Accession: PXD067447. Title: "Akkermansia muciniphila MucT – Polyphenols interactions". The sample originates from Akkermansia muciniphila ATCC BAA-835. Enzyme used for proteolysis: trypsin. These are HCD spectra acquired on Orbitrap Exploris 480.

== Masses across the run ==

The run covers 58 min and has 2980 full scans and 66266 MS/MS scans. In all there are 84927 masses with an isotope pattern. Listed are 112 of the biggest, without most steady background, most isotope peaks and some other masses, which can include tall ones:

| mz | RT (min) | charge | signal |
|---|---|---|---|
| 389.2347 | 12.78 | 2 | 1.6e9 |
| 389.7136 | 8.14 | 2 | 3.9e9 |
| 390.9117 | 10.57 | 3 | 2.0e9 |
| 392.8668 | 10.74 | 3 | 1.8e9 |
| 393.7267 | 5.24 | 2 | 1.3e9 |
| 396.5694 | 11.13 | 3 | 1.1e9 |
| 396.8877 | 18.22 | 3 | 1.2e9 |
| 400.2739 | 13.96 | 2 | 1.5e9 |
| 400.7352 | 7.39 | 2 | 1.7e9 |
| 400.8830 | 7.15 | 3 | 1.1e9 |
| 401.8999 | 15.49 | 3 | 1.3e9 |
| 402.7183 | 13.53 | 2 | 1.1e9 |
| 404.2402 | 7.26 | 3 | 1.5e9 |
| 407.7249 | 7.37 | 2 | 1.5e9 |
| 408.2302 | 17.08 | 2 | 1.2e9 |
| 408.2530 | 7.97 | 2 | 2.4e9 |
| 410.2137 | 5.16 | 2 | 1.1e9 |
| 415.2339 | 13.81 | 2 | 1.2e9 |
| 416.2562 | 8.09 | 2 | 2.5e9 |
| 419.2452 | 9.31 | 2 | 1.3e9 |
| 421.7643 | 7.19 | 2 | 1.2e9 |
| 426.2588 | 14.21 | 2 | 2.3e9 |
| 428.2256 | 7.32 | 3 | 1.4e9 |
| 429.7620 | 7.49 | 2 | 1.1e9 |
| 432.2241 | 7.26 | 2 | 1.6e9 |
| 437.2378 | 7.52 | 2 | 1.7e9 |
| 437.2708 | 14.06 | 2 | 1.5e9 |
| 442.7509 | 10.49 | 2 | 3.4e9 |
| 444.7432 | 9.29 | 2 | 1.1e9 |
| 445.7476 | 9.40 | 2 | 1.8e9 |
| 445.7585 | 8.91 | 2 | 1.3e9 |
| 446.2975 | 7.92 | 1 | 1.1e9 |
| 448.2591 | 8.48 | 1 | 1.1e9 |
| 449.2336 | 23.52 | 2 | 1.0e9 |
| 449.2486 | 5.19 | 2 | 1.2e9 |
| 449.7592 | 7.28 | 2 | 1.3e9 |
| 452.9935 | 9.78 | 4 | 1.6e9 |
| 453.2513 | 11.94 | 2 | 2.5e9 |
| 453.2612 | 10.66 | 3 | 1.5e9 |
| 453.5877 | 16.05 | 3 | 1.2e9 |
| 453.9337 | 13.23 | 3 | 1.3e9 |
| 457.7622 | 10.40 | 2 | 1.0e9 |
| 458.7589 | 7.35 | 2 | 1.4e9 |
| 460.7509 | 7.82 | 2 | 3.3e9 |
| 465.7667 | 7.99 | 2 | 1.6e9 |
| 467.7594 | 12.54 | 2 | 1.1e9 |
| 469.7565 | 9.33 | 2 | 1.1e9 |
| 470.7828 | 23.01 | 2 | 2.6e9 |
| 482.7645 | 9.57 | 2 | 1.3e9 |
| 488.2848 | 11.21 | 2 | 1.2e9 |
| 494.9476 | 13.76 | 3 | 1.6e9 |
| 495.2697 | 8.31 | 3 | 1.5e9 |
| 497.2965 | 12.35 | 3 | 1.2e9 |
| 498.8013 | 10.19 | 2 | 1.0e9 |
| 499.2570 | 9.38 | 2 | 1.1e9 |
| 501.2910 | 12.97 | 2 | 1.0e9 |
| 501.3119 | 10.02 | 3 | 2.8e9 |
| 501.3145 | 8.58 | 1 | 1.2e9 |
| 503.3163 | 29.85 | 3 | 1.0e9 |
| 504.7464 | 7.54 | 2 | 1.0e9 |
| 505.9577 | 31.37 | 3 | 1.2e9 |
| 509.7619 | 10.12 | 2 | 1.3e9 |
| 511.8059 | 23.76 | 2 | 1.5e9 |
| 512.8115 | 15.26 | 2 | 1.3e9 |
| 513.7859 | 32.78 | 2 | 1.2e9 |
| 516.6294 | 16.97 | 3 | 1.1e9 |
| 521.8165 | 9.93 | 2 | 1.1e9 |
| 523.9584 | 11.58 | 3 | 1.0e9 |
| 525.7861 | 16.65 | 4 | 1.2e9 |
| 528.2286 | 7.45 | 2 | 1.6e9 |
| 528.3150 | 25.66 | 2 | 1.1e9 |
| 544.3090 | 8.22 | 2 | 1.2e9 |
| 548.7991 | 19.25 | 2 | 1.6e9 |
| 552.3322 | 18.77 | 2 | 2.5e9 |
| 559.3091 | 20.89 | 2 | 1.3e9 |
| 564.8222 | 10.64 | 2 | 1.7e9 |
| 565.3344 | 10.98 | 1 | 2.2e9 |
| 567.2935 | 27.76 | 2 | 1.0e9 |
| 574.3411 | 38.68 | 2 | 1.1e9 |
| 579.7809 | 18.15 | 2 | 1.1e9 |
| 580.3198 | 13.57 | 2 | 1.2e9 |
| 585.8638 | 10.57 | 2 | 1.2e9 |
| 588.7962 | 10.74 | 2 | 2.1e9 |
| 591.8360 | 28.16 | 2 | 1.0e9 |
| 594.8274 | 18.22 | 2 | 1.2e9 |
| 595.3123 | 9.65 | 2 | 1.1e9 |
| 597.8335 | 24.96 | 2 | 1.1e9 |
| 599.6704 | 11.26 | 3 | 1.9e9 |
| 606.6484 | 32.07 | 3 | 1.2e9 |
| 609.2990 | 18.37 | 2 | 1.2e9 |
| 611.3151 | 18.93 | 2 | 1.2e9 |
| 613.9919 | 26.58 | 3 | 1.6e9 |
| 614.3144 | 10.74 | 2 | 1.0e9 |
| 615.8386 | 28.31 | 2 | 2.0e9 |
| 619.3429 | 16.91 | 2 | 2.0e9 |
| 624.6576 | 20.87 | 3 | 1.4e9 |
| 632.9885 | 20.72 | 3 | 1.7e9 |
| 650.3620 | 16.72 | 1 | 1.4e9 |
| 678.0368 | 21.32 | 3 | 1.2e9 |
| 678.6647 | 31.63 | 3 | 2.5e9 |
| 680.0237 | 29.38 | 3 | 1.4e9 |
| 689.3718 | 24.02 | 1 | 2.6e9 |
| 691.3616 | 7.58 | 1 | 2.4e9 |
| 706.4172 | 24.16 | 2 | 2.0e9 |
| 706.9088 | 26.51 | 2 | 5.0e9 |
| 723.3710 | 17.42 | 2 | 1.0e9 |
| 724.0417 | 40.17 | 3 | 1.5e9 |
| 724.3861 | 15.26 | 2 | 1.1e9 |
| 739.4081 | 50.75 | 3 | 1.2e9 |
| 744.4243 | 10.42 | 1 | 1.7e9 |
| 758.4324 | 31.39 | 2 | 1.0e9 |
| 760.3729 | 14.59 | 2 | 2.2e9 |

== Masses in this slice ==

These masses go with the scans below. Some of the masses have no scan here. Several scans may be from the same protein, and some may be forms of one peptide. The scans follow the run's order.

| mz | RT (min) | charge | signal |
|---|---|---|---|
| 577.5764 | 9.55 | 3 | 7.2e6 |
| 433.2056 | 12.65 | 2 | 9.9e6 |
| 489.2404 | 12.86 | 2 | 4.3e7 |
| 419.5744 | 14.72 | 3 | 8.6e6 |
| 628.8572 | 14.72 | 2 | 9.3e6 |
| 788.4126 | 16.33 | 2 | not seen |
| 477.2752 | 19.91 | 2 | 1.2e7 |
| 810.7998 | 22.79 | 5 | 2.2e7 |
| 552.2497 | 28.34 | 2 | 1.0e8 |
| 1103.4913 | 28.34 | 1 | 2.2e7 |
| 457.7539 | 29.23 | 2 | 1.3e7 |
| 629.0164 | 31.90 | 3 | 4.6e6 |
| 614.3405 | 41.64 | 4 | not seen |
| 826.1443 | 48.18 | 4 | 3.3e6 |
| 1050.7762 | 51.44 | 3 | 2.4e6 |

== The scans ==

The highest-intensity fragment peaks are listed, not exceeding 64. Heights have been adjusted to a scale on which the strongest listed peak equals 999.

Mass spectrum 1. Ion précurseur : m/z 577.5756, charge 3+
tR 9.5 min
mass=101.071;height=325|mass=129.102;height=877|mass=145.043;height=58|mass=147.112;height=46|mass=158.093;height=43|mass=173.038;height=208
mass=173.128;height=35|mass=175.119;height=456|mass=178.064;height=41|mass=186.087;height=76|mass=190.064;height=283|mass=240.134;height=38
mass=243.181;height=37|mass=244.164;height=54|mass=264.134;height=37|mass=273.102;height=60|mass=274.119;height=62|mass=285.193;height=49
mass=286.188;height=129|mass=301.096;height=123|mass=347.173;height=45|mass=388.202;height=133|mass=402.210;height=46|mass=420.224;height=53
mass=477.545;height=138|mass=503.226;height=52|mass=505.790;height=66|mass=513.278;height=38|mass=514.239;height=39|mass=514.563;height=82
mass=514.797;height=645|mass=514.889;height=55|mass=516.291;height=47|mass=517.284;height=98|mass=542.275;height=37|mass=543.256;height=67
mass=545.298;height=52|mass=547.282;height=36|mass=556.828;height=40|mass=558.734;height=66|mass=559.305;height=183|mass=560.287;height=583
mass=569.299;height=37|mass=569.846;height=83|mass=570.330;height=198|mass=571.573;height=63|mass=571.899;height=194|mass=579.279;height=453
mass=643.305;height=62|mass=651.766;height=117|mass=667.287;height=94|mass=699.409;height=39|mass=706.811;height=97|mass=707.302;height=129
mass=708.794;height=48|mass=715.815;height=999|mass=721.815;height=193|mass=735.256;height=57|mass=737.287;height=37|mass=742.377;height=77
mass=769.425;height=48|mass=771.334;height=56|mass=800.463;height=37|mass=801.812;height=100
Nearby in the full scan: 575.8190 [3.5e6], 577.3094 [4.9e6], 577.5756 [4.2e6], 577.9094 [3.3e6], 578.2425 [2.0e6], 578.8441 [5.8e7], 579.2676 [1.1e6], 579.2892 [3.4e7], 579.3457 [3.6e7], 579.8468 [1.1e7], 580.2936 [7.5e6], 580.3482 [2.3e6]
Assignment: no confident match

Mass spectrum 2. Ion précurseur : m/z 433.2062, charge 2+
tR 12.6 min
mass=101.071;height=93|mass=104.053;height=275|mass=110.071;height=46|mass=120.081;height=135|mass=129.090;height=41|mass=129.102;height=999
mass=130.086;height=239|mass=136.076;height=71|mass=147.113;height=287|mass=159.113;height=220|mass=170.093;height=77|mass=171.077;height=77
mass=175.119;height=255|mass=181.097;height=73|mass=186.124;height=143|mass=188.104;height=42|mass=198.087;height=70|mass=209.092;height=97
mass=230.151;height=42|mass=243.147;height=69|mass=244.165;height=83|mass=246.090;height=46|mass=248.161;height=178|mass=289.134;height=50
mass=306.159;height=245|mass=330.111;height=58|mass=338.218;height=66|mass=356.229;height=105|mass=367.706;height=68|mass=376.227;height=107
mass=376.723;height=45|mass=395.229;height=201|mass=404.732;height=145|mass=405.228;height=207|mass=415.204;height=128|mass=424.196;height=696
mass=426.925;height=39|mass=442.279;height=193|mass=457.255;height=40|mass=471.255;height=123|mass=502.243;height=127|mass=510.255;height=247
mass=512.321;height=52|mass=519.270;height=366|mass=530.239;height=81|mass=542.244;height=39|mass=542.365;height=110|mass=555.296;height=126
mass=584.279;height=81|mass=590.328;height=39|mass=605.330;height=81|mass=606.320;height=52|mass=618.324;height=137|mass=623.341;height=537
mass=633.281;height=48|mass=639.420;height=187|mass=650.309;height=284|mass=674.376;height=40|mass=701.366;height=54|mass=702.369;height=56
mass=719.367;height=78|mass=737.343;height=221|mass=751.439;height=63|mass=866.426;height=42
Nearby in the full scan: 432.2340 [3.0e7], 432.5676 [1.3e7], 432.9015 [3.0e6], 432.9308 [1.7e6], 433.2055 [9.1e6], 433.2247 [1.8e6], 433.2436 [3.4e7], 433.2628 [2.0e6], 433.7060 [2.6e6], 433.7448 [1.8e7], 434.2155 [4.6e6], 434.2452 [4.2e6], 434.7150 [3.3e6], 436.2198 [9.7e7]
Assignment: QSMNVMR
Reliability: very strong, 99%
Protein: Tryptophan synthase beta chain (trpB, B2ULG9)
Fragment matches:
mass=101.071;height=93 [a_1]|mass=104.053;height=275 [imm M]|mass=110.071;height=46 [?]|mass=120.081;height=135 [?]|mass=129.090;height=41 [?]|mass=129.102;height=999 [?]
mass=130.086;height=239 [?]|mass=136.076;height=71 [?]|mass=147.113;height=287 [?]|mass=159.113;height=220 [?]|mass=170.093;height=77 [?]|mass=171.077;height=77 [?]
mass=175.119;height=255 [y_1]|mass=181.097;height=73 [?]|mass=186.124;height=143 [?]|mass=188.104;height=42 [a_2]|mass=198.087;height=70 [b_2-18]|mass=209.092;height=97 [?]
mass=230.151;height=42 [?]|mass=243.147;height=69 [?]|mass=244.165;height=83 [?]|mass=246.090;height=46 [?]|mass=248.161;height=178 [?]|mass=289.134;height=50 [y_2-17]
mass=306.159;height=245 [y_2]|mass=330.111;height=58 [b_3-17]|mass=338.218;height=66 [?]|mass=356.229;height=105 [?]|mass=367.706;height=68 [?]|mass=376.227;height=107 [?]
mass=376.723;height=45 [?]|mass=395.229;height=201 [?]|mass=404.732;height=145 [?]|mass=405.228;height=207 [y_3]|mass=415.204;height=128 [?]|mass=424.196;height=696 [precursor-18^2]
mass=426.925;height=39 [?]|mass=442.279;height=193 [?]|mass=457.255;height=40 [?]|mass=471.255;height=123 [?]|mass=502.243;height=127 [y_4-17]|mass=510.255;height=247 [?]
mass=512.321;height=52 [?]|mass=519.270;height=366 [y_4]|mass=530.239;height=81 [?]|mass=542.244;height=39 [b_5-18]|mass=542.365;height=110 [?]|mass=555.296;height=126 [?]
mass=584.279;height=81 [?]|mass=590.328;height=39 [?]|mass=605.330;height=81 [?]|mass=606.320;height=52 [?]|mass=618.324;height=137 [?]|mass=623.341;height=537 [?]
mass=633.281;height=48 [y_5-17]|mass=639.420;height=187 [?]|mass=650.309;height=284 [y_5]|mass=674.376;height=40 [?]|mass=701.366;height=54 [?]|mass=702.369;height=56 [?]
mass=719.367;height=78 [?]|mass=737.343;height=221 [y_6]|mass=751.439;height=63 [?]|mass=866.426;height=42 [?]
Looks chimeric with: GGKLDFTK (2+, m/z 433.24): y_1 (147.113), b_3 (243.147), y_2 (248.161), b_4 (356.229), y_3 (395.229), b_5 (471.255), y_4 (510.255), b_6 (618.324), y_5 (623.341), b_7 (719.367), y_6 (751.439)

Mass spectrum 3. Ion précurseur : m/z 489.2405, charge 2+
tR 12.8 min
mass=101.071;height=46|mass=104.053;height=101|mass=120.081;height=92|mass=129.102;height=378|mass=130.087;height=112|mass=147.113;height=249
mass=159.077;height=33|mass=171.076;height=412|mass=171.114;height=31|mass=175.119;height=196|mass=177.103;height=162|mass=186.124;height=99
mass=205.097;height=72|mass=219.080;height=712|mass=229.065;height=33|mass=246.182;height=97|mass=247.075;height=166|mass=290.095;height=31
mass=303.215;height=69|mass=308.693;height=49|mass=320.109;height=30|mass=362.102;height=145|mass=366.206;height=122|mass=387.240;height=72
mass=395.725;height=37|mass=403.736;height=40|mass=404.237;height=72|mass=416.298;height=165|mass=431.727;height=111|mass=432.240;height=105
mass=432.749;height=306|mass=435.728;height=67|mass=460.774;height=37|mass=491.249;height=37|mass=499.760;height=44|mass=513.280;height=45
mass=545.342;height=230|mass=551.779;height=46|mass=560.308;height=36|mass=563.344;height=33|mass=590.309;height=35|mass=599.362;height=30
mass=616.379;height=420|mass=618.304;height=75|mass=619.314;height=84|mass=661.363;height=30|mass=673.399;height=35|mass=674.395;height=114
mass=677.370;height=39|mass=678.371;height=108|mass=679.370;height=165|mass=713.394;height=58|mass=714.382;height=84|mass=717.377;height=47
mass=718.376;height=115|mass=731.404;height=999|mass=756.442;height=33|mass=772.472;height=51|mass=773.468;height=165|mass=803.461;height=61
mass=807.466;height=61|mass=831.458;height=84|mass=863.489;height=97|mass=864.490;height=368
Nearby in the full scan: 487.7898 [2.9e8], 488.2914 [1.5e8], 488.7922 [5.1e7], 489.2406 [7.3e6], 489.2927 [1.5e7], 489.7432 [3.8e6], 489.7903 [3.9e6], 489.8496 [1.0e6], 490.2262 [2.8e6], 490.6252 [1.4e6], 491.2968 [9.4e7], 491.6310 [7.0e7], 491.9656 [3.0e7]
Assignment: DMDAELKR
Reliability: very strong, 99%
Protein: Glycosyl transferase family 2 (Amuc_1581, B2ULL4)
Fragment matches:
mass=101.071;height=46 [?]|mass=104.053;height=101 [imm M]|mass=120.081;height=92 [?]|mass=129.102;height=378 [?]|mass=130.087;height=112 [?]|mass=147.113;height=249 [?]
mass=159.077;height=33 [?]|mass=171.076;height=412 [?]|mass=171.114;height=31 [?]|mass=175.119;height=196 [y_1]|mass=177.103;height=162 [?]|mass=186.124;height=99 [?]
mass=205.097;height=72 [?]|mass=219.080;height=712 [a_2]|mass=229.065;height=33 [b_2-18]|mass=246.182;height=97 [?]|mass=247.075;height=166 [b_2]|mass=290.095;height=31 [?]
mass=303.215;height=69 [y_2]|mass=308.693;height=49 [y_5^2]|mass=320.109;height=30 [?]|mass=362.102;height=145 [b_3]|mass=366.206;height=122 [y_6^2]|mass=387.240;height=72 [?]
mass=395.725;height=37 [?]|mass=403.736;height=40 [?]|mass=404.237;height=72 [?]|mass=416.298;height=165 [y_3]|mass=431.727;height=111 [y_7^2]|mass=432.240;height=105 [?]
mass=432.749;height=306 [?]|mass=435.728;height=67 [?]|mass=460.774;height=37 [?]|mass=491.249;height=37 [?]|mass=499.760;height=44 [?]|mass=513.280;height=45 [?]
mass=545.342;height=230 [y_4]|mass=551.779;height=46 [?]|mass=560.308;height=36 [?]|mass=563.344;height=33 [?]|mass=590.309;height=35 [?]|mass=599.362;height=30 [?]
mass=616.379;height=420 [y_5]|mass=618.304;height=75 [?]|mass=619.314;height=84 [?]|mass=661.363;height=30 [?]|mass=673.399;height=35 [?]|mass=674.395;height=114 [?]
mass=677.370;height=39 [?]|mass=678.371;height=108 [?]|mass=679.370;height=165 [?]|mass=713.394;height=58 [y_6-18]|mass=714.382;height=84 [y_6-17]|mass=717.377;height=47 [?]
mass=718.376;height=115 [?]|mass=731.404;height=999 [y_6]|mass=756.442;height=33 [?]|mass=772.472;height=51 [?]|mass=773.468;height=165 [?]|mass=803.461;height=61 [?]
mass=807.466;height=61 [?]|mass=831.458;height=84 [?]|mass=863.489;height=97 [?]|mass=864.490;height=368 [?]

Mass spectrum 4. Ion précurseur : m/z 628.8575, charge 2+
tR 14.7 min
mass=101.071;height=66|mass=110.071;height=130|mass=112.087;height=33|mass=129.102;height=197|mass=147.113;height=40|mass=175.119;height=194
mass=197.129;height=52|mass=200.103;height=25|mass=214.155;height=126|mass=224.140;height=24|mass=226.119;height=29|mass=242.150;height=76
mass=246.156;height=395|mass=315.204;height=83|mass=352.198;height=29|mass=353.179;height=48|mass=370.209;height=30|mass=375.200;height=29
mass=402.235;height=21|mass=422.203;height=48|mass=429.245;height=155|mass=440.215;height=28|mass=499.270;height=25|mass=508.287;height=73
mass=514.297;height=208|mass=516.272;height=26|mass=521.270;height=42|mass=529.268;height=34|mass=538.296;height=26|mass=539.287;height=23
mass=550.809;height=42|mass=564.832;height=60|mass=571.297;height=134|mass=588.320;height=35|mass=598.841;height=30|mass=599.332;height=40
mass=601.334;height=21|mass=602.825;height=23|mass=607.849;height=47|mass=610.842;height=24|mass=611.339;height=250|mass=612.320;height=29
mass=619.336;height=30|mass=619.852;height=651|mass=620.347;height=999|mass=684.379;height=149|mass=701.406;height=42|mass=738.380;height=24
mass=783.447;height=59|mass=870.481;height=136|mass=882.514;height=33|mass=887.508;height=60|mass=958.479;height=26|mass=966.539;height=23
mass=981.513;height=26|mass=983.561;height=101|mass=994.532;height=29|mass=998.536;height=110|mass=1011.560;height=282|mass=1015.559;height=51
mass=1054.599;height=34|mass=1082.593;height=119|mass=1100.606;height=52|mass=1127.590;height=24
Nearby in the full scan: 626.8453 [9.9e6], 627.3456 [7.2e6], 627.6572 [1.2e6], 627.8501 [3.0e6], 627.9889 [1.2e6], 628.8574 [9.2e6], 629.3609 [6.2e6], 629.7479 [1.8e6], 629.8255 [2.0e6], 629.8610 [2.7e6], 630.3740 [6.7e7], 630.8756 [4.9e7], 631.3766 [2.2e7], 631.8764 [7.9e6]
Assignment: QLQSVIGREAR
Reliability: very strong, 99%
Protein: Tryptophan synthase beta chain (trpB, B2ULG9)
Fragment matches:
mass=101.071;height=66 [a_1]|mass=110.071;height=130 [?]|mass=112.087;height=33 [imm R-17]|mass=129.102;height=197 [?]|mass=147.113;height=40 [?]|mass=175.119;height=194 [y_1]
mass=197.129;height=52 [?]|mass=200.103;height=25 [?]|mass=214.155;height=126 [a_2]|mass=224.140;height=24 [b_2-18]|mass=226.119;height=29 [?]|mass=242.150;height=76 [b_2]
mass=246.156;height=395 [y_2]|mass=315.204;height=83 [?]|mass=352.198;height=29 [b_3-18]|mass=353.179;height=48 [b_3-17]|mass=370.209;height=30 [b_3]|mass=375.200;height=29 [y_3]
mass=402.235;height=21 [?]|mass=422.203;height=48 [?]|mass=429.245;height=155 [?]|mass=440.215;height=28 [b_4-17]|mass=499.270;height=25 [?]|mass=508.287;height=73 [y_9^2]
mass=514.297;height=208 [?]|mass=516.272;height=26 [?]|mass=521.270;height=42 [?]|mass=529.268;height=34 [?]|mass=538.296;height=26 [b_5-18]|mass=539.287;height=23 [b_5-17]
mass=550.809;height=42 [?]|mass=564.832;height=60 [y_10^2]|mass=571.297;height=134 [y_5-17]|mass=588.320;height=35 [y_5]|mass=598.841;height=30 [?]|mass=599.332;height=40 [?]
mass=601.334;height=21 [?]|mass=602.825;height=23 [?]|mass=607.849;height=47 [?]|mass=610.842;height=24 [?]|mass=611.339;height=250 [?]|mass=612.320;height=29 [?]
mass=619.336;height=30 [?]|mass=619.852;height=651 [precursor-18^2]|mass=620.347;height=999 [precursor-17^2]|mass=684.379;height=149 [y_6-17]|mass=701.406;height=42 [y_6]|mass=738.380;height=24 [?]
mass=783.447;height=59 [y_7-17]|mass=870.481;height=136 [y_8-17]|mass=882.514;height=33 [b_8]|mass=887.508;height=60 [y_8]|mass=958.479;height=26 [?]|mass=966.539;height=23 [?]
mass=981.513;height=26 [?]|mass=983.561;height=101 [a_9]|mass=994.532;height=29 [b_9-17]|mass=998.536;height=110 [y_9-17]|mass=1011.560;height=282 [b_9]|mass=1015.559;height=51 [y_9]
mass=1054.599;height=34 [a_10]|mass=1082.593;height=119 [b_10]|mass=1100.606;height=52 [?]|mass=1127.590;height=24 [?]

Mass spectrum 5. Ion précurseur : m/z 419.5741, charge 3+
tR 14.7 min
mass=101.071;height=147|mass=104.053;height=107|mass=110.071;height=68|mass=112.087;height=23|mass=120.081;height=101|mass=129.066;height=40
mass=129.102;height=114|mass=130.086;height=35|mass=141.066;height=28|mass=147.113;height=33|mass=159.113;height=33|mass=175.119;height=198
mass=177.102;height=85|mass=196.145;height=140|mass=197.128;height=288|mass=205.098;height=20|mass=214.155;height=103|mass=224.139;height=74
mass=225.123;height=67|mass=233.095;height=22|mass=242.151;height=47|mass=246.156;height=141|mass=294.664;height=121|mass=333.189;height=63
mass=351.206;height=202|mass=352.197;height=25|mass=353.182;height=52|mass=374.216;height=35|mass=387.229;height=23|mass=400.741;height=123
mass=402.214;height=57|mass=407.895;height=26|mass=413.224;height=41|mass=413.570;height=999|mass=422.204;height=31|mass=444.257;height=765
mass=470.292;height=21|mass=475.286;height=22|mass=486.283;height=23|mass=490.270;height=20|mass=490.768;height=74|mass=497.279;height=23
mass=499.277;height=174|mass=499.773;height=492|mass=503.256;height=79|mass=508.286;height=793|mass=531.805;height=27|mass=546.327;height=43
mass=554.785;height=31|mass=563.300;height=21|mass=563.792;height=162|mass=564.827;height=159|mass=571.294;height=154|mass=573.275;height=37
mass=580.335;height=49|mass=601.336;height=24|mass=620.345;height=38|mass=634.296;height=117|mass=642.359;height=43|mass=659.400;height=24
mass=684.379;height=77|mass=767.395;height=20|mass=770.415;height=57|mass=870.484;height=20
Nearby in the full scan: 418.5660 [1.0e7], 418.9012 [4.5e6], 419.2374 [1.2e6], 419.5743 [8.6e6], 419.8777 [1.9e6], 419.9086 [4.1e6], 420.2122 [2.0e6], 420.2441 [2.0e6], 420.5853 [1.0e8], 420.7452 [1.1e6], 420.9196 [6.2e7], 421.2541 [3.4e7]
Same neutral mass as scan 4, in a different charge state and at about the same time. Recurring here: that scan's b_2, y_1, y_2, y_9^2 and y_10^2.
Assignment: QLQSVIGREAR
Reliability: very strong, 99%
Protein: Tryptophan synthase beta chain (trpB, B2ULG9)
Fragment matches:
mass=101.071;height=147 [a_1]|mass=104.053;height=107 [?]|mass=110.071;height=68 [?]|mass=112.087;height=23 [imm R-17]|mass=120.081;height=101 [?]|mass=129.066;height=40 [?]
mass=129.102;height=114 [?]|mass=130.086;height=35 [?]|mass=141.066;height=28 [?]|mass=147.113;height=33 [?]|mass=159.113;height=33 [?]|mass=175.119;height=198 [y_1]
mass=177.102;height=85 [?]|mass=196.145;height=140 [?]|mass=197.128;height=288 [?]|mass=205.098;height=20 [?]|mass=214.155;height=103 [a_2]|mass=224.139;height=74 [b_2-18]
mass=225.123;height=67 [b_2-17]|mass=233.095;height=22 [?]|mass=242.151;height=47 [b_2]|mass=246.156;height=141 [y_2]|mass=294.664;height=121 [y_5^2]|mass=333.189;height=63 [?]
mass=351.206;height=202 [y_6^2]|mass=352.197;height=25 [b_3-18]|mass=353.182;height=52 [b_3-17]|mass=374.216;height=35 [?]|mass=387.229;height=23 [?]|mass=400.741;height=123 [y_7^2]
mass=402.214;height=57 [?]|mass=407.895;height=26 [?]|mass=413.224;height=41 [?]|mass=413.570;height=999 [precursor-18^3]|mass=422.204;height=31 [?]|mass=444.257;height=765 [y_8^2]
mass=470.292;height=21 [?]|mass=475.286;height=22 [?]|mass=486.283;height=23 [?]|mass=490.270;height=20 [?]|mass=490.768;height=74 [?]|mass=497.279;height=23 [b_9-18^2]
mass=499.277;height=174 [y_9-18^2]|mass=499.773;height=492 [y_9-17^2]|mass=503.256;height=79 [?]|mass=508.286;height=793 [y_9^2]|mass=531.805;height=27 [?]|mass=546.327;height=43 [?]
mass=554.785;height=31 [?]|mass=563.300;height=21 [?]|mass=563.792;height=162 [?]|mass=564.827;height=159 [y_10^2]|mass=571.294;height=154 [y_5-17]|mass=573.275;height=37 [?]
mass=580.335;height=49 [?]|mass=601.336;height=24 [?]|mass=620.345;height=38 [?]|mass=634.296;height=117 [?]|mass=642.359;height=43 [?]|mass=659.400;height=24 [?]
mass=684.379;height=77 [y_6-17]|mass=767.395;height=20 [?]|mass=770.415;height=57 [?]|mass=870.484;height=20 [y_8-17]

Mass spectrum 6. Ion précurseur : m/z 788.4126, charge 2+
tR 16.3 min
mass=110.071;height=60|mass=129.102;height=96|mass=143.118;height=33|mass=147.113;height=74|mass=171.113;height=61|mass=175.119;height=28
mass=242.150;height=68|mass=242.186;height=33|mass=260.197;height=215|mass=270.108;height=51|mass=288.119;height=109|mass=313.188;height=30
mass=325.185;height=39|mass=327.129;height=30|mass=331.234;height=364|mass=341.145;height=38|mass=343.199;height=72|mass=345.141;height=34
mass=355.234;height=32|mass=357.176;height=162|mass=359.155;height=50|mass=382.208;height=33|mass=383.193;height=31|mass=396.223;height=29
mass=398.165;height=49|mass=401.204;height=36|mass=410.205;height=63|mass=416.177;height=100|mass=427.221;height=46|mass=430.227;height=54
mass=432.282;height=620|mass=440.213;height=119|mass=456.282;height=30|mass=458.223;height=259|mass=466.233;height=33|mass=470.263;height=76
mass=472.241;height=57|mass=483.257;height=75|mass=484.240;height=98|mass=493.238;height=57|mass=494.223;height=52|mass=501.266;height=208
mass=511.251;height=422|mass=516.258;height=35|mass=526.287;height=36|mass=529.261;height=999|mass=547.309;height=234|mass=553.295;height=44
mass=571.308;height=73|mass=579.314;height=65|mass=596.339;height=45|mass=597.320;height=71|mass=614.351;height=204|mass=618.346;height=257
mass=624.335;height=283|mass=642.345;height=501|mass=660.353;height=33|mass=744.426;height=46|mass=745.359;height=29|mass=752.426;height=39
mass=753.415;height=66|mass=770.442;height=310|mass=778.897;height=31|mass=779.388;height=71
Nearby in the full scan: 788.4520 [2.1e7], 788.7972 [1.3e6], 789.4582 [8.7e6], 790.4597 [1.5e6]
Assignment: unknown

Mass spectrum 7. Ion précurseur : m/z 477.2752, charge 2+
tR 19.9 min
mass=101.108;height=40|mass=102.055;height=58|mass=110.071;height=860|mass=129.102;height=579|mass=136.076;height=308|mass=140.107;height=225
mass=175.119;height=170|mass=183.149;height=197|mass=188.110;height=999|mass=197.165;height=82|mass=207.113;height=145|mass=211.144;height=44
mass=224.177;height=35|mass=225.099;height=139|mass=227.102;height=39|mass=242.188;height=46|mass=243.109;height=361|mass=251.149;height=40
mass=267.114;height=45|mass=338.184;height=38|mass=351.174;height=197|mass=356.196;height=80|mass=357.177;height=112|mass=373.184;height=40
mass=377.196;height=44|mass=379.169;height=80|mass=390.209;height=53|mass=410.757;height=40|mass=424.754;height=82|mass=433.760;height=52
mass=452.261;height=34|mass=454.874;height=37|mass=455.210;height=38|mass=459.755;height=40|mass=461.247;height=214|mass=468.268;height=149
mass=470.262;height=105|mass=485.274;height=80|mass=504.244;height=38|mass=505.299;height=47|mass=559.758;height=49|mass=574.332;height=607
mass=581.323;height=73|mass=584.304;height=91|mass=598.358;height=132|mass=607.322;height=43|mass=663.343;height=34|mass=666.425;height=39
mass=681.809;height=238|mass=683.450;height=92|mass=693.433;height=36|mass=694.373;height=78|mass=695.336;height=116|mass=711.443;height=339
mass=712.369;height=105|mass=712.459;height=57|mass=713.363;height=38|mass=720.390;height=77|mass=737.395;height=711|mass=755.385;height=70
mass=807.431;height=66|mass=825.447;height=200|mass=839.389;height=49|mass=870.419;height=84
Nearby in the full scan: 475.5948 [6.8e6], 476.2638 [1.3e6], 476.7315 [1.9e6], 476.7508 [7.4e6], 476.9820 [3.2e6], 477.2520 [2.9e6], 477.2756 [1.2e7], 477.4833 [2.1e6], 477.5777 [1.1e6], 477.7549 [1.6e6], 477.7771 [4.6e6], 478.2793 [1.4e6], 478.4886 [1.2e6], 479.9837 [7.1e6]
Assignment: KLQDILHS
Reliability: very strong, 99%
Protein: Two component, sigma54 specific, transcriptional regulator, Fis family (Amuc_0312, B2UMU8)
Fragment matches:
mass=101.108;height=40 [a_1]|mass=102.055;height=58 [?]|mass=110.071;height=860 [imm H]|mass=129.102;height=579 [?]|mass=136.076;height=308 [?]|mass=140.107;height=225 [?]
mass=175.119;height=170 [?]|mass=183.149;height=197 [?]|mass=188.110;height=999 [?]|mass=197.165;height=82 [?]|mass=207.113;height=145 [?]|mass=211.144;height=44 [?]
mass=224.177;height=35 [b_2-18]|mass=225.099;height=139 [y_2-18]|mass=227.102;height=39 [?]|mass=242.188;height=46 [b_2]|mass=243.109;height=361 [y_2]|mass=251.149;height=40 [?]
mass=267.114;height=45 [?]|mass=338.184;height=38 [y_3-18]|mass=351.174;height=197 [?]|mass=356.196;height=80 [y_3]|mass=357.177;height=112 [int. LQD]|mass=373.184;height=40 [?]
mass=377.196;height=44 [?]|mass=379.169;height=80 [?]|mass=390.209;height=53 [?]|mass=410.757;height=40 [?]|mass=424.754;height=82 [b_7^2]|mass=433.760;height=52 [?]
mass=452.261;height=34 [?]|mass=454.874;height=37 [?]|mass=455.210;height=38 [?]|mass=459.755;height=40 [?]|mass=461.247;height=214 [?]|mass=468.268;height=149 [precursor-18^2]
mass=470.262;height=105 [int. LQDI]|mass=485.274;height=80 [b_4]|mass=504.244;height=38 [?]|mass=505.299;height=47 [?]|mass=559.758;height=49 [?]|mass=574.332;height=607 [?]
mass=581.323;height=73 [b_5-17]|mass=584.304;height=91 [y_5]|mass=598.358;height=132 [b_5]|mass=607.322;height=43 [?]|mass=663.343;height=34 [?]|mass=666.425;height=39 [?]
mass=681.809;height=238 [?]|mass=683.450;height=92 [a_6]|mass=693.433;height=36 [b_6-18]|mass=694.373;height=78 [?]|mass=695.336;height=116 [y_6-17]|mass=711.443;height=339 [b_6]
mass=712.369;height=105 [y_6]|mass=712.459;height=57 [?]|mass=713.363;height=38 [?]|mass=720.390;height=77 [?]|mass=737.395;height=711 [?]|mass=755.385;height=70 [?]
mass=807.431;height=66 [y_7-18]|mass=825.447;height=200 [y_7]|mass=839.389;height=49 [?]|mass=870.419;height=84 [?]

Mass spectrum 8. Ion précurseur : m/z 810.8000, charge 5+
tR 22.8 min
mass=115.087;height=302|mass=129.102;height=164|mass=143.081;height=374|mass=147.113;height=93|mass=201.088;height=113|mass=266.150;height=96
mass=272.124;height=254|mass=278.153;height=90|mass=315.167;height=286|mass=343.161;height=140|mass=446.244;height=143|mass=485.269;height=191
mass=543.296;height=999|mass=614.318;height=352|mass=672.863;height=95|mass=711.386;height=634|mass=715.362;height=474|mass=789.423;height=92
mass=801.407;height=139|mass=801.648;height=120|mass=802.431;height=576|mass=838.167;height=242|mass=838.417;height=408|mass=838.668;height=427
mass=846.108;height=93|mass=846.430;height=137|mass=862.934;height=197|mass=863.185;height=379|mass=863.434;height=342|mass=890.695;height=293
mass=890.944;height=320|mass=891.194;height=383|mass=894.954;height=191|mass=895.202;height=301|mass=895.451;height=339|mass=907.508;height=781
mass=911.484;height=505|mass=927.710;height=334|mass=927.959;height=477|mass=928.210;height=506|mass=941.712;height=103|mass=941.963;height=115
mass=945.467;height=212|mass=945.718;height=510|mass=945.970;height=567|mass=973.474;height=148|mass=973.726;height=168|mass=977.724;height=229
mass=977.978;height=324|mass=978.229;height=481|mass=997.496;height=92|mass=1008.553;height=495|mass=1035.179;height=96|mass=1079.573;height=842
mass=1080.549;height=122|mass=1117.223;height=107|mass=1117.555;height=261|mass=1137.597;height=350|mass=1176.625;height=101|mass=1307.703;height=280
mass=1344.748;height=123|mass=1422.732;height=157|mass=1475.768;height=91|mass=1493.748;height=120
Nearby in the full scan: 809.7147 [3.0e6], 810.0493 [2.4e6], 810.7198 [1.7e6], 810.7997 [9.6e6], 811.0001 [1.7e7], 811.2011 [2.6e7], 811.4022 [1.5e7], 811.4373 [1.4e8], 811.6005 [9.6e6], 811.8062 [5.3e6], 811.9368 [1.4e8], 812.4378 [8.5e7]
Assignment: none found
Some peaks fit a peptide that may have been co-isolated: KADGLETPVPAPPAMK (2+, m/z 811.44): y_1 (147.113), y_2 (278.153), b_3 (315.167), y_4 (446.244), b_5 (485.269), y_5 (543.296), b_6 (614.318), y_7 (711.386), b_7 (715.362), y_9 (907.508), b_9 (911.484), y_10 (1008.553), b_11 (1079.573), y_11 (1137.597), b_12 (1176.625), y_13 (1307.703), y_14 (1422.732)

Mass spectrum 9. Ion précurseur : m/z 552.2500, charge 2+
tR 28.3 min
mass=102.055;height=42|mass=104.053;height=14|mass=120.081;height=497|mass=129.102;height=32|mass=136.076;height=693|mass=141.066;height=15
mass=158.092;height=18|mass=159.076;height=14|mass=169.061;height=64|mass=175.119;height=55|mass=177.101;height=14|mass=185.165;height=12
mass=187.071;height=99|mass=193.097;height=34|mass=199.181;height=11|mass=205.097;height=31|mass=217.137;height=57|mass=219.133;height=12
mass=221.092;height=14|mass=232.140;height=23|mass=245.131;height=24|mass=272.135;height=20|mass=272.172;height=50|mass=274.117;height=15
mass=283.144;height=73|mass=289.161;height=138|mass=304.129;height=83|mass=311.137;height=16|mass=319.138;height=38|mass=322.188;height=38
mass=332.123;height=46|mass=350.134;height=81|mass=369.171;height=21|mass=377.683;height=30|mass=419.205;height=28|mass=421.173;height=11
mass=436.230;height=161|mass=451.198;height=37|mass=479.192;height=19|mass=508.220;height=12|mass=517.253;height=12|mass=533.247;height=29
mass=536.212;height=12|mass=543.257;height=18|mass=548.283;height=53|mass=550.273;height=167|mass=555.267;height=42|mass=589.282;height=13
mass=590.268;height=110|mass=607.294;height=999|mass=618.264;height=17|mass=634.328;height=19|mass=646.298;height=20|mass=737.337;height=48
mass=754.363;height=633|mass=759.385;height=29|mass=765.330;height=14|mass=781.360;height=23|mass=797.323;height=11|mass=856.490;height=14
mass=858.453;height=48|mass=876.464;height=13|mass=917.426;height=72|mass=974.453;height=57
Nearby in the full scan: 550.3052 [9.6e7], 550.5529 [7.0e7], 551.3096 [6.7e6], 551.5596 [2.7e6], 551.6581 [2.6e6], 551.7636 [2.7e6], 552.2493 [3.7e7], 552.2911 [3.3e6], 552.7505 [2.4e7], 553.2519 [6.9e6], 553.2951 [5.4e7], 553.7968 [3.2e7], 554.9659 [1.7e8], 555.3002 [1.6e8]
Assignment: EGYFGNFGGR
Reliability: very strong, 99%
Protein: Tryptophan synthase beta chain (trpB, B2ULG9)
Fragment matches:
mass=102.055;height=42 [a_1]|mass=104.053;height=14 [?]|mass=120.081;height=497 [imm F]|mass=129.102;height=32 [?]|mass=136.076;height=693 [imm Y]|mass=141.066;height=15 [?]
mass=158.092;height=18 [y_1-17]|mass=159.076;height=14 [a_2]|mass=169.061;height=64 [b_2-18]|mass=175.119;height=55 [y_1]|mass=177.101;height=14 [int. FG-28]|mass=185.165;height=12 [?]
mass=187.071;height=99 [b_2]|mass=193.097;height=34 [int. GY-28]|mass=199.181;height=11 [?]|mass=205.097;height=31 [int. FG]|mass=217.137;height=57 [?]|mass=219.133;height=12 [?]
mass=221.092;height=14 [int. GY]|mass=232.140;height=23 [y_2]|mass=245.131;height=24 [?]|mass=272.135;height=20 [y_3-17]|mass=272.172;height=50 [?]|mass=274.117;height=15 [?]
mass=283.144;height=73 [int. YF-28]|mass=289.161;height=138 [y_3]|mass=304.129;height=83 [?]|mass=311.137;height=16 [int. YF]|mass=319.138;height=38 [int. FGN]|mass=322.188;height=38 [?]
mass=332.123;height=46 [b_3-18]|mass=350.134;height=81 [b_3]|mass=369.171;height=21 [y_7-17^2]|mass=377.683;height=30 [y_7^2]|mass=419.205;height=28 [y_4-17]|mass=421.173;height=11 [?]
mass=436.230;height=161 [y_4]|mass=451.198;height=37 [?]|mass=479.192;height=19 [b_4-18]|mass=508.220;height=12 [?]|mass=517.253;height=12 [?]|mass=533.247;height=29 [y_5-17]
mass=536.212;height=12 [b_5-18]|mass=543.257;height=18 [?]|mass=548.283;height=53 [?]|mass=550.273;height=167 [y_5]|mass=555.267;height=42 [?]|mass=589.282;height=13 [?]
mass=590.268;height=110 [y_6-17]|mass=607.294;height=999 [y_6]|mass=618.264;height=17 [?]|mass=634.328;height=19 [?]|mass=646.298;height=20 [?]|mass=737.337;height=48 [y_7-17]
mass=754.363;height=633 [y_7]|mass=759.385;height=29 [?]|mass=765.330;height=14 [?]|mass=781.360;height=23 [?]|mass=797.323;height=11 [b_7-18]|mass=856.490;height=14 [?]
mass=858.453;height=48 [?]|mass=876.464;height=13 [?]|mass=917.426;height=72 [y_8]|mass=974.453;height=57 [y_9]
Looks chimeric with: MIVIEMNPR (2+, m/z 551.79): b_2 (245.131), y_2 (272.172), y_4 (517.253), y_5 (646.298), y_6 (759.385), y_7 (858.453)

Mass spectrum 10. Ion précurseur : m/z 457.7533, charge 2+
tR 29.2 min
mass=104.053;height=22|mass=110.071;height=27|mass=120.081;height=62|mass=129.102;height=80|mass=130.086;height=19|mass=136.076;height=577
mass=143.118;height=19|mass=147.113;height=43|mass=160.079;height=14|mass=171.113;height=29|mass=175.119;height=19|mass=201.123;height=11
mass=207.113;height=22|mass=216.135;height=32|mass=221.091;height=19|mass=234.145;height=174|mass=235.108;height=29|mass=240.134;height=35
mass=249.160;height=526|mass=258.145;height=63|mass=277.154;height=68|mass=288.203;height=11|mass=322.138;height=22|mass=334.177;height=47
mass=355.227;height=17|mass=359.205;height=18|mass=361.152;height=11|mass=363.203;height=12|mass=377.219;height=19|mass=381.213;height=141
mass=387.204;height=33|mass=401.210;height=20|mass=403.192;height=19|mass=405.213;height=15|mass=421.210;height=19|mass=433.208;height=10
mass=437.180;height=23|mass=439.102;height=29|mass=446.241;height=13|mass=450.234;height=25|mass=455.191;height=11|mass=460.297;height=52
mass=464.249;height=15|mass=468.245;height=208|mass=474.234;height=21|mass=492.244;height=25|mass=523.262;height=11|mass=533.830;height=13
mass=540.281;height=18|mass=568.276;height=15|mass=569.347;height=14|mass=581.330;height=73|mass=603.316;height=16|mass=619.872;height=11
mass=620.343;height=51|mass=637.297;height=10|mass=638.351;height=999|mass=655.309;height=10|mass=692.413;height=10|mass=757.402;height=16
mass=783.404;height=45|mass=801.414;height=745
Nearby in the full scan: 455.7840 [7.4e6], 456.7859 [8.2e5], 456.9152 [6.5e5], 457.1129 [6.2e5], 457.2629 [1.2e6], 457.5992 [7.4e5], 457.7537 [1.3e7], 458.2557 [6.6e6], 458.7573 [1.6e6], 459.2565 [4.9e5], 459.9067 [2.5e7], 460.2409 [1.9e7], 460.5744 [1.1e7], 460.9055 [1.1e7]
Assignment: IYGLSFSK
Reliability: very strong, 99%
Protein: Glycosyl transferase family 2 (Amuc_1581, B2ULL4)
Fragment matches:
mass=104.053;height=22 [?]|mass=110.071;height=27 [?]|mass=120.081;height=62 [imm F]|mass=129.102;height=80 [y_1-18]|mass=130.086;height=19 [y_1-17]|mass=136.076;height=577 [imm Y]
mass=143.118;height=19 [int. GL-28]|mass=147.113;height=43 [y_1]|mass=160.079;height=14 [?]|mass=171.113;height=29 [int. GL]|mass=175.119;height=19 [?]|mass=201.123;height=11 [int. LS]
mass=207.113;height=22 [int. SF-28]|mass=216.135;height=32 [y_2-18]|mass=221.091;height=19 [int. YG]|mass=234.145;height=174 [y_2]|mass=235.108;height=29 [int. SF]|mass=240.134;height=35 [int. GLS-18]
mass=249.160;height=526 [a_2]|mass=258.145;height=63 [int. GLS]|mass=277.154;height=68 [b_2]|mass=288.203;height=11 [?]|mass=322.138;height=22 [int. SFS]|mass=334.177;height=47 [b_3]
mass=355.227;height=17 [?]|mass=359.205;height=18 [?]|mass=361.152;height=11 [?]|mass=363.203;height=12 [y_3-18]|mass=377.219;height=19 [?]|mass=381.213;height=141 [y_3]
mass=387.204;height=33 [?]|mass=401.210;height=20 [y_7^2]|mass=403.192;height=19 [?]|mass=405.213;height=15 [int. GLSF]|mass=421.210;height=19 [int. YGLS]|mass=433.208;height=10 [?]
mass=437.180;height=23 [?]|mass=439.102;height=29 [?]|mass=446.241;height=13 [?]|mass=450.234;height=25 [y_4-18]|mass=455.191;height=11 [?]|mass=460.297;height=52 [?]
mass=464.249;height=15 [?]|mass=468.245;height=208 [y_4]|mass=474.234;height=21 [?]|mass=492.244;height=25 [?]|mass=523.262;height=11 [?]|mass=533.830;height=13 [?]
mass=540.281;height=18 [?]|mass=568.276;height=15 [?]|mass=569.347;height=14 [?]|mass=581.330;height=73 [y_5]|mass=603.316;height=16 [?]|mass=619.872;height=11 [?]
mass=620.343;height=51 [y_6-18]|mass=637.297;height=10 [?]|mass=638.351;height=999 [y_6]|mass=655.309;height=10 [?]|mass=692.413;height=10 [?]|mass=757.402;height=16 [?]
mass=783.404;height=45 [y_7-18]|mass=801.414;height=745 [y_7]

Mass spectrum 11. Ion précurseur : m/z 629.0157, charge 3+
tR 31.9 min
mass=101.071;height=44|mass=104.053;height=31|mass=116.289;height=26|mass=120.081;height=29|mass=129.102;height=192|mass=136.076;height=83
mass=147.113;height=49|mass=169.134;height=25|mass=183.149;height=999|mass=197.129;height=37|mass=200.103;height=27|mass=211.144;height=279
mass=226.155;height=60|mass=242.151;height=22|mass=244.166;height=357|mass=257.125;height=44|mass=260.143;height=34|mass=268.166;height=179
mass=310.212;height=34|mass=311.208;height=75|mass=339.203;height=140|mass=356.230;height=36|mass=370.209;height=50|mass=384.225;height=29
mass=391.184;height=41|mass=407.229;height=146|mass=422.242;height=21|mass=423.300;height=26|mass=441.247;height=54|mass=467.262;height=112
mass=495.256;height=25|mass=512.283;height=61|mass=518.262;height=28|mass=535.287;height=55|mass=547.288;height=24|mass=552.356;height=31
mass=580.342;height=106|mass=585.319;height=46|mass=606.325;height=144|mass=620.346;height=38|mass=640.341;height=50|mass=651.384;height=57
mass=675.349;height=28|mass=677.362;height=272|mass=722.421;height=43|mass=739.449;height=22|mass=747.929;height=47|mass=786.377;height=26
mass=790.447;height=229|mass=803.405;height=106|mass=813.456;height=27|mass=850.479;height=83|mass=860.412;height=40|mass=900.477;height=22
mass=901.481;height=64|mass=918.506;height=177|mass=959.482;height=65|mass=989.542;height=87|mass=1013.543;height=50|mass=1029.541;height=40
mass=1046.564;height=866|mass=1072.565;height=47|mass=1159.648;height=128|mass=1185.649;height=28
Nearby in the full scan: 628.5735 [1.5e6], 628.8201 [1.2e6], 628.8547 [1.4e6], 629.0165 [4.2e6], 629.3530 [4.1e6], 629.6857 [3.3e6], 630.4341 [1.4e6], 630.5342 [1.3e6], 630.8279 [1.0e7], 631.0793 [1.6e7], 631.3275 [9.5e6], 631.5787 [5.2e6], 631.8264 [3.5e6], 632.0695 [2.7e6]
Assignment: MKMPVLLIVDDEKPTR
Reliability: strong, 90%
Protein: Two component, sigma54 specific, transcriptional regulator, Fis family (Amuc_0312, B2UMU8)
Fragment matches:
mass=101.071;height=44 [?]|mass=104.053;height=31 [imm M]|mass=116.289;height=26 [?]|mass=120.081;height=29 [?]|mass=129.102;height=192 [?]|mass=136.076;height=83 [?]
mass=147.113;height=49 [?]|mass=169.134;height=25 [?]|mass=183.149;height=999 [?]|mass=197.129;height=37 [?]|mass=200.103;height=27 [?]|mass=211.144;height=279 [?]
mass=226.155;height=60 [?]|mass=242.151;height=22 [?]|mass=244.166;height=357 [?]|mass=257.125;height=44 [?]|mass=260.143;height=34 [b_2]|mass=268.166;height=179 [?]
mass=310.212;height=34 [?]|mass=311.208;height=75 [?]|mass=339.203;height=140 [?]|mass=356.230;height=36 [?]|mass=370.209;height=50 [?]|mass=384.225;height=29 [?]
mass=391.184;height=41 [b_3]|mass=407.229;height=146 [?]|mass=422.242;height=21 [?]|mass=423.300;height=26 [?]|mass=441.247;height=54 [?]|mass=467.262;height=112 [?]
mass=495.256;height=25 [?]|mass=512.283;height=61 [?]|mass=518.262;height=28 [?]|mass=535.287;height=55 [?]|mass=547.288;height=24 [?]|mass=552.356;height=31 [?]
mass=580.342;height=106 [?]|mass=585.319;height=46 [?]|mass=606.325;height=144 [?]|mass=620.346;height=38 [?]|mass=640.341;height=50 [?]|mass=651.384;height=57 [?]
mass=675.349;height=28 [?]|mass=677.362;height=272 [?]|mass=722.421;height=43 [?]|mass=739.449;height=22 [?]|mass=747.929;height=47 [y_13^2]|mass=786.377;height=26 [?]
mass=790.447;height=229 [?]|mass=803.405;height=106 [?]|mass=813.456;height=27 [y_14^2]|mass=850.479;height=83 [?]|mass=860.412;height=40 [y_7]|mass=900.477;height=22 [?]
mass=901.481;height=64 [?]|mass=918.506;height=177 [?]|mass=959.482;height=65 [y_8]|mass=989.542;height=87 [?]|mass=1013.543;height=50 [?]|mass=1029.541;height=40 [?]
mass=1046.564;height=866 [?]|mass=1072.565;height=47 [y_9]|mass=1159.648;height=128 [?]|mass=1185.649;height=28 [y_10]

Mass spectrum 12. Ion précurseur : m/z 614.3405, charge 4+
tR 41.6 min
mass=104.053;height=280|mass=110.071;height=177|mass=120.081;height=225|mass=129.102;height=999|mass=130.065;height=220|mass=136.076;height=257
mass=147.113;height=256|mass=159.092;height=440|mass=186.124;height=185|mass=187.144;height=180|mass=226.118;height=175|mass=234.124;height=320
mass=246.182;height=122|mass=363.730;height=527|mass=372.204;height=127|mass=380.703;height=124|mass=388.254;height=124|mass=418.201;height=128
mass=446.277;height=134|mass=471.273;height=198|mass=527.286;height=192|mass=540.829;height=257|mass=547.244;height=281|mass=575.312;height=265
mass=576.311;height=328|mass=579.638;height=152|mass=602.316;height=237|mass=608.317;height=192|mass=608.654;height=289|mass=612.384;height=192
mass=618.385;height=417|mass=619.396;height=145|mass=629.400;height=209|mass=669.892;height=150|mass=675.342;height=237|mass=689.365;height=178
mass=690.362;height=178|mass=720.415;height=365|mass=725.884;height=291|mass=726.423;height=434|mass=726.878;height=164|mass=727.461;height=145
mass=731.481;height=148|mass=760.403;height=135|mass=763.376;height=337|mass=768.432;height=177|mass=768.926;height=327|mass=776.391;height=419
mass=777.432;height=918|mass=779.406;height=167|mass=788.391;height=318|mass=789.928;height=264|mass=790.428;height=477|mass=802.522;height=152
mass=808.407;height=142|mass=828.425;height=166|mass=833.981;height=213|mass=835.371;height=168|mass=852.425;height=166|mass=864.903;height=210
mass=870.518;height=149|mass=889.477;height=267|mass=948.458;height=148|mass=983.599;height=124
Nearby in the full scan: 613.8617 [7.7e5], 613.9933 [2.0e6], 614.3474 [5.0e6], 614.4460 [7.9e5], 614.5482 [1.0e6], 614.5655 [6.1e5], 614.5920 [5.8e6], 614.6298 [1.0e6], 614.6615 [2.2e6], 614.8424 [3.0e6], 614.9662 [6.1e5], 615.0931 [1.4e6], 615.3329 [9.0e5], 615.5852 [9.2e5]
Assignment: GKWVMWLNTDDRLLPGALAAVK
Reliability: very strong, 99%
Protein: Glycosyl transferase family 2 (Amuc_1581, B2ULL4)
Fragment matches:
mass=104.053;height=280 [imm M]|mass=110.071;height=177 [?]|mass=120.081;height=225 [?]|mass=129.102;height=999 [y_1-18]|mass=130.065;height=220 [?]|mass=136.076;height=257 [?]
mass=147.113;height=256 [y_1]|mass=159.092;height=440 [imm W]|mass=186.124;height=185 [b_2]|mass=187.144;height=180 [?]|mass=226.118;height=175 [int. PGA]|mass=234.124;height=320 [?]
mass=246.182;height=122 [y_2]|mass=363.730;height=527 [y_8^2]|mass=372.204;height=127 [b_3]|mass=380.703;height=124 [?]|mass=388.254;height=124 [y_4]|mass=418.201;height=128 [?]
mass=446.277;height=134 [?]|mass=471.273;height=198 [b_4]|mass=527.286;height=192 [?]|mass=540.829;height=257 [?]|mass=547.244;height=281 [?]|mass=575.312;height=265 [?]
mass=576.311;height=328 [?]|mass=579.638;height=152 [?]|mass=602.316;height=237 [b_5]|mass=608.317;height=192 [?]|mass=608.654;height=289 [?]|mass=612.384;height=192 [y_12^2]
mass=618.385;height=417 [?]|mass=619.396;height=145 [?]|mass=629.400;height=209 [y_7]|mass=669.892;height=150 [y_13^2]|mass=675.342;height=237 [?]|mass=689.365;height=178 [?]
mass=690.362;height=178 [?]|mass=720.415;height=365 [y_14^2]|mass=725.884;height=291 [?]|mass=726.423;height=434 [?]|mass=726.878;height=164 [?]|mass=727.461;height=145 [?]
mass=731.481;height=148 [?]|mass=760.403;height=135 [a_6]|mass=763.376;height=337 [?]|mass=768.432;height=177 [y_15-18^2]|mass=768.926;height=327 [y_15-17^2]|mass=776.391;height=419 [?]
mass=777.432;height=918 [y_15^2]|mass=779.406;height=167 [?]|mass=788.391;height=318 [b_6]|mass=789.928;height=264 [?]|mass=790.428;height=477 [?]|mass=802.522;height=152 [?]
mass=808.407;height=142 [b_13^2]|mass=828.425;height=166 [?]|mass=833.981;height=213 [y_16^2]|mass=835.371;height=168 [?]|mass=852.425;height=166 [?]|mass=864.903;height=210 [?]
mass=870.518;height=149 [?]|mass=889.477;height=267 [?]|mass=948.458;height=148 [?]|mass=983.599;height=124 [?]
Looks chimeric with: NFKAEVYVLTKEEGGR (3+, m/z 613.99): y_5 (547.244), y_6 (675.342), b_6 (689.365), y_7 (776.391), b_7 (852.425), y_8 (889.477)

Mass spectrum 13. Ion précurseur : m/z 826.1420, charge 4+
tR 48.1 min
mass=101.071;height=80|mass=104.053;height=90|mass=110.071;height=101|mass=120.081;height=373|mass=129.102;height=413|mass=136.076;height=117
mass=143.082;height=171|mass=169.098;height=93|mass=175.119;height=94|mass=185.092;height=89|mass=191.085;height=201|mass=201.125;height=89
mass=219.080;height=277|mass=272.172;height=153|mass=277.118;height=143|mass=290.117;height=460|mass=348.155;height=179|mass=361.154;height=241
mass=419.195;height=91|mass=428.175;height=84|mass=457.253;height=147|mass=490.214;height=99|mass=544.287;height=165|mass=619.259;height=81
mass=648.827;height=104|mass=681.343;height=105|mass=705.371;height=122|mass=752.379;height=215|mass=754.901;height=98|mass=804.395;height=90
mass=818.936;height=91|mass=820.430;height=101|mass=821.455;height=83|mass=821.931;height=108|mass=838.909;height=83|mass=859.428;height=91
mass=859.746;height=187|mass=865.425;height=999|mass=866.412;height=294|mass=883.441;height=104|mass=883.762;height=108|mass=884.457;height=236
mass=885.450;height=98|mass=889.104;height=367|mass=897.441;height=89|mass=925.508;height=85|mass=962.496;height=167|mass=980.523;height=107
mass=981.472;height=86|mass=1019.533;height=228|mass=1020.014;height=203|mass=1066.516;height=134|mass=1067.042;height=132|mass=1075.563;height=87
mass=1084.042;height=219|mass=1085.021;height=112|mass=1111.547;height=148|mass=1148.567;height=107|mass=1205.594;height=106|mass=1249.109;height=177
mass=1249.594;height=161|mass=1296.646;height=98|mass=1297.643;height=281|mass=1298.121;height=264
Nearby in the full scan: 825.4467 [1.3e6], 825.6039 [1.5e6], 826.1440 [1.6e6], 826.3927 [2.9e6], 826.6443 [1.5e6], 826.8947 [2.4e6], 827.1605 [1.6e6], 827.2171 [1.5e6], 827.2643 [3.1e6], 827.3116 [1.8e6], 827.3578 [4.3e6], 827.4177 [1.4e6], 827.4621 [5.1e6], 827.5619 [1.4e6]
Assignment: SMAAFEAPSNEENGVMQVLGKMLDAHSPQGR
Reliability: very strong, 99%
Protein: Cof-like hydrolase (Amuc_1549, B2ULI3)
Fragment matches:
mass=101.071;height=80 [imm Q]|mass=104.053;height=90 [imm M]|mass=110.071;height=101 [imm H]|mass=120.081;height=373 [imm F]|mass=129.102;height=413 [?]|mass=136.076;height=117 [?]
mass=143.082;height=171 [int. AA]|mass=169.098;height=93 [int. AP]|mass=175.119;height=94 [y_1]|mass=185.092;height=89 [int. PS]|mass=191.085;height=201 [a_2]|mass=201.125;height=89 [?]
mass=219.080;height=277 [b_2]|mass=272.172;height=153 [?]|mass=277.118;height=143 [int. FE]|mass=290.117;height=460 [b_3]|mass=348.155;height=179 [int. AFE]|mass=361.154;height=241 [b_4]
mass=419.195;height=91 [int. AAFE]|mass=428.175;height=84 [?]|mass=457.253;height=147 [y_4]|mass=490.214;height=99 [b_5-18]|mass=544.287;height=165 [y_5]|mass=619.259;height=81 [b_6-18]
mass=648.827;height=104 [y_12^2]|mass=681.343;height=105 [y_6]|mass=705.371;height=122 [y_13^2]|mass=752.379;height=215 [y_7]|mass=754.901;height=98 [y_14^2]|mass=804.395;height=90 [?]
mass=818.936;height=91 [y_15^2]|mass=820.430;height=101 [?]|mass=821.455;height=83 [?]|mass=821.931;height=108 [?]|mass=838.909;height=83 [?]|mass=859.428;height=91 [?]
mass=859.746;height=187 [?]|mass=865.425;height=999 [y_24^3]|mass=866.412;height=294 [?]|mass=883.441;height=104 [?]|mass=883.762;height=108 [?]|mass=884.457;height=236 [y_16^2]
mass=885.450;height=98 [?]|mass=889.104;height=367 [y_25^3]|mass=897.441;height=89 [?]|mass=925.508;height=85 [?]|mass=962.496;height=167 [y_18^2]|mass=980.523;height=107 [?]
mass=981.472;height=86 [b_28^3]|mass=1019.533;height=228 [y_19^2]|mass=1020.014;height=203 [?]|mass=1066.516;height=134 [?]|mass=1067.042;height=132 [?]|mass=1075.563;height=87 [?]
mass=1084.042;height=219 [y_20^2]|mass=1085.021;height=112 [?]|mass=1111.547;height=148 [y_10]|mass=1148.567;height=107 [y_21^2]|mass=1205.594;height=106 [y_22^2]|mass=1249.109;height=177 [y_23^2]
mass=1249.594;height=161 [?]|mass=1296.646;height=98 [y_12]|mass=1297.643;height=281 [y_24^2]|mass=1298.121;height=264 [?]

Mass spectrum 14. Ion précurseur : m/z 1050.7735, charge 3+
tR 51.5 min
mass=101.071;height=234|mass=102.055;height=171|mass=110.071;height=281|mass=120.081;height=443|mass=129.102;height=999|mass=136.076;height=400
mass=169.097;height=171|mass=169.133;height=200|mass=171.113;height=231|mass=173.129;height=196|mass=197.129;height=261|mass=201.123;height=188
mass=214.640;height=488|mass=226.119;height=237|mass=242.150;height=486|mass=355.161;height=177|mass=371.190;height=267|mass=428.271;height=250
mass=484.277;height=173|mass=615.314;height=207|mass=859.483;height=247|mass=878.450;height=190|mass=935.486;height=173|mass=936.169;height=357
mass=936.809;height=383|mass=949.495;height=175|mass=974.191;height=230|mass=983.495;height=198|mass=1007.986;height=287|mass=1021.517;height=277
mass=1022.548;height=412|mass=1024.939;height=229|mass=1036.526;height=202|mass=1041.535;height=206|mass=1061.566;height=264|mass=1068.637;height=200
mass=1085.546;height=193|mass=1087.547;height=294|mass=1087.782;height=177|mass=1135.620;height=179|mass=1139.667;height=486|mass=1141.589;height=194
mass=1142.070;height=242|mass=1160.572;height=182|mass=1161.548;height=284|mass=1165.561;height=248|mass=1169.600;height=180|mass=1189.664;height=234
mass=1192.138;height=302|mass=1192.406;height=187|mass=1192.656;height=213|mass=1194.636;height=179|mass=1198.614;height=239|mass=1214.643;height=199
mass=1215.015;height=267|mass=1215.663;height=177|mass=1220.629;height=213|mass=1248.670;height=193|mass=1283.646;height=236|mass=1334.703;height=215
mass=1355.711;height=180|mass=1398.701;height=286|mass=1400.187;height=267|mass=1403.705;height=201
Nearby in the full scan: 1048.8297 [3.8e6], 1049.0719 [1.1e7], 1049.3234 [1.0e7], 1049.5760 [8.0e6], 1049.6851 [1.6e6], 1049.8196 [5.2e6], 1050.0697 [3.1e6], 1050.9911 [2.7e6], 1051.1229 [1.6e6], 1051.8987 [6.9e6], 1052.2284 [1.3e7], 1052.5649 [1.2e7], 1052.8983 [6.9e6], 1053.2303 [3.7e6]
Assignment: no confident match

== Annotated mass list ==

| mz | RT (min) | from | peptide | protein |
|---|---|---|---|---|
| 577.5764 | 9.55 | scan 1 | unknown | - |
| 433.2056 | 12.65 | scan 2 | QSMNVMR | trpB |
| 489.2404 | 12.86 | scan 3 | DMDAELKR | Glycosyl transferase family 2 (B2ULL4) |
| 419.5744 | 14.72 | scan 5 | QLQSVIGREAR | trpB |
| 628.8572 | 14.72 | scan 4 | QLQSVIGREAR | trpB |
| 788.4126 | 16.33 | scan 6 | unknown | - |
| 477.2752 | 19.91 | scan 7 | KLQDILHS | Two component, sigma54 specific, transcriptional regulator, Fis family (B2UMU8) |
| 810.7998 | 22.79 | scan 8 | unknown | - |
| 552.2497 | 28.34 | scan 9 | EGYFGNFGGR | trpB |
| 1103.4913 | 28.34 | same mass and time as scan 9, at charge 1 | EGYFGNFGGR | trpB |
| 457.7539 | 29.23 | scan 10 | IYGLSFSK | Glycosyl transferase family 2 (B2ULL4) |
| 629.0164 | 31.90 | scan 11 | MKMPVLLIVDDEKPTR | Two component, sigma54 specific, transcriptional regulator, Fis family (B2UMU8) |
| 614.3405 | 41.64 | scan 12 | GKWVMWLNTDDRLLPGALAAVK | Glycosyl transferase family 2 (B2ULL4) |
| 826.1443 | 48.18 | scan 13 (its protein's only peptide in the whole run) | SMAAFEAPSNEENGVMQVLGKMLDAHSPQGR | Cof-like hydrolase (B2ULI3) (rests on one peptide) |
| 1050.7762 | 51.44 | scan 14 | unknown | - |

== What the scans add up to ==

- Scans 2, 4, 5 and 9: 3 peptides of Tryptophan synthase beta chain (trpB, B2ULG9). These scans cover residues 4-13, 140-146 and 201-211 of its 390 residues.
- Scans 3, 10 and 12: 3 peptides of Glycosyl transferase family 2 (Amuc_1581, B2ULL4). These scans cover residues 81-102, 216-223 and 236-243 of its 273 residues.
- Scans 7 and 11: 2 peptides of Two component, sigma54 specific, transcriptional regulator, Fis family (Amuc_0312, B2UMU8). These scans cover residues 1-16 and 456-463 of its 463 residues.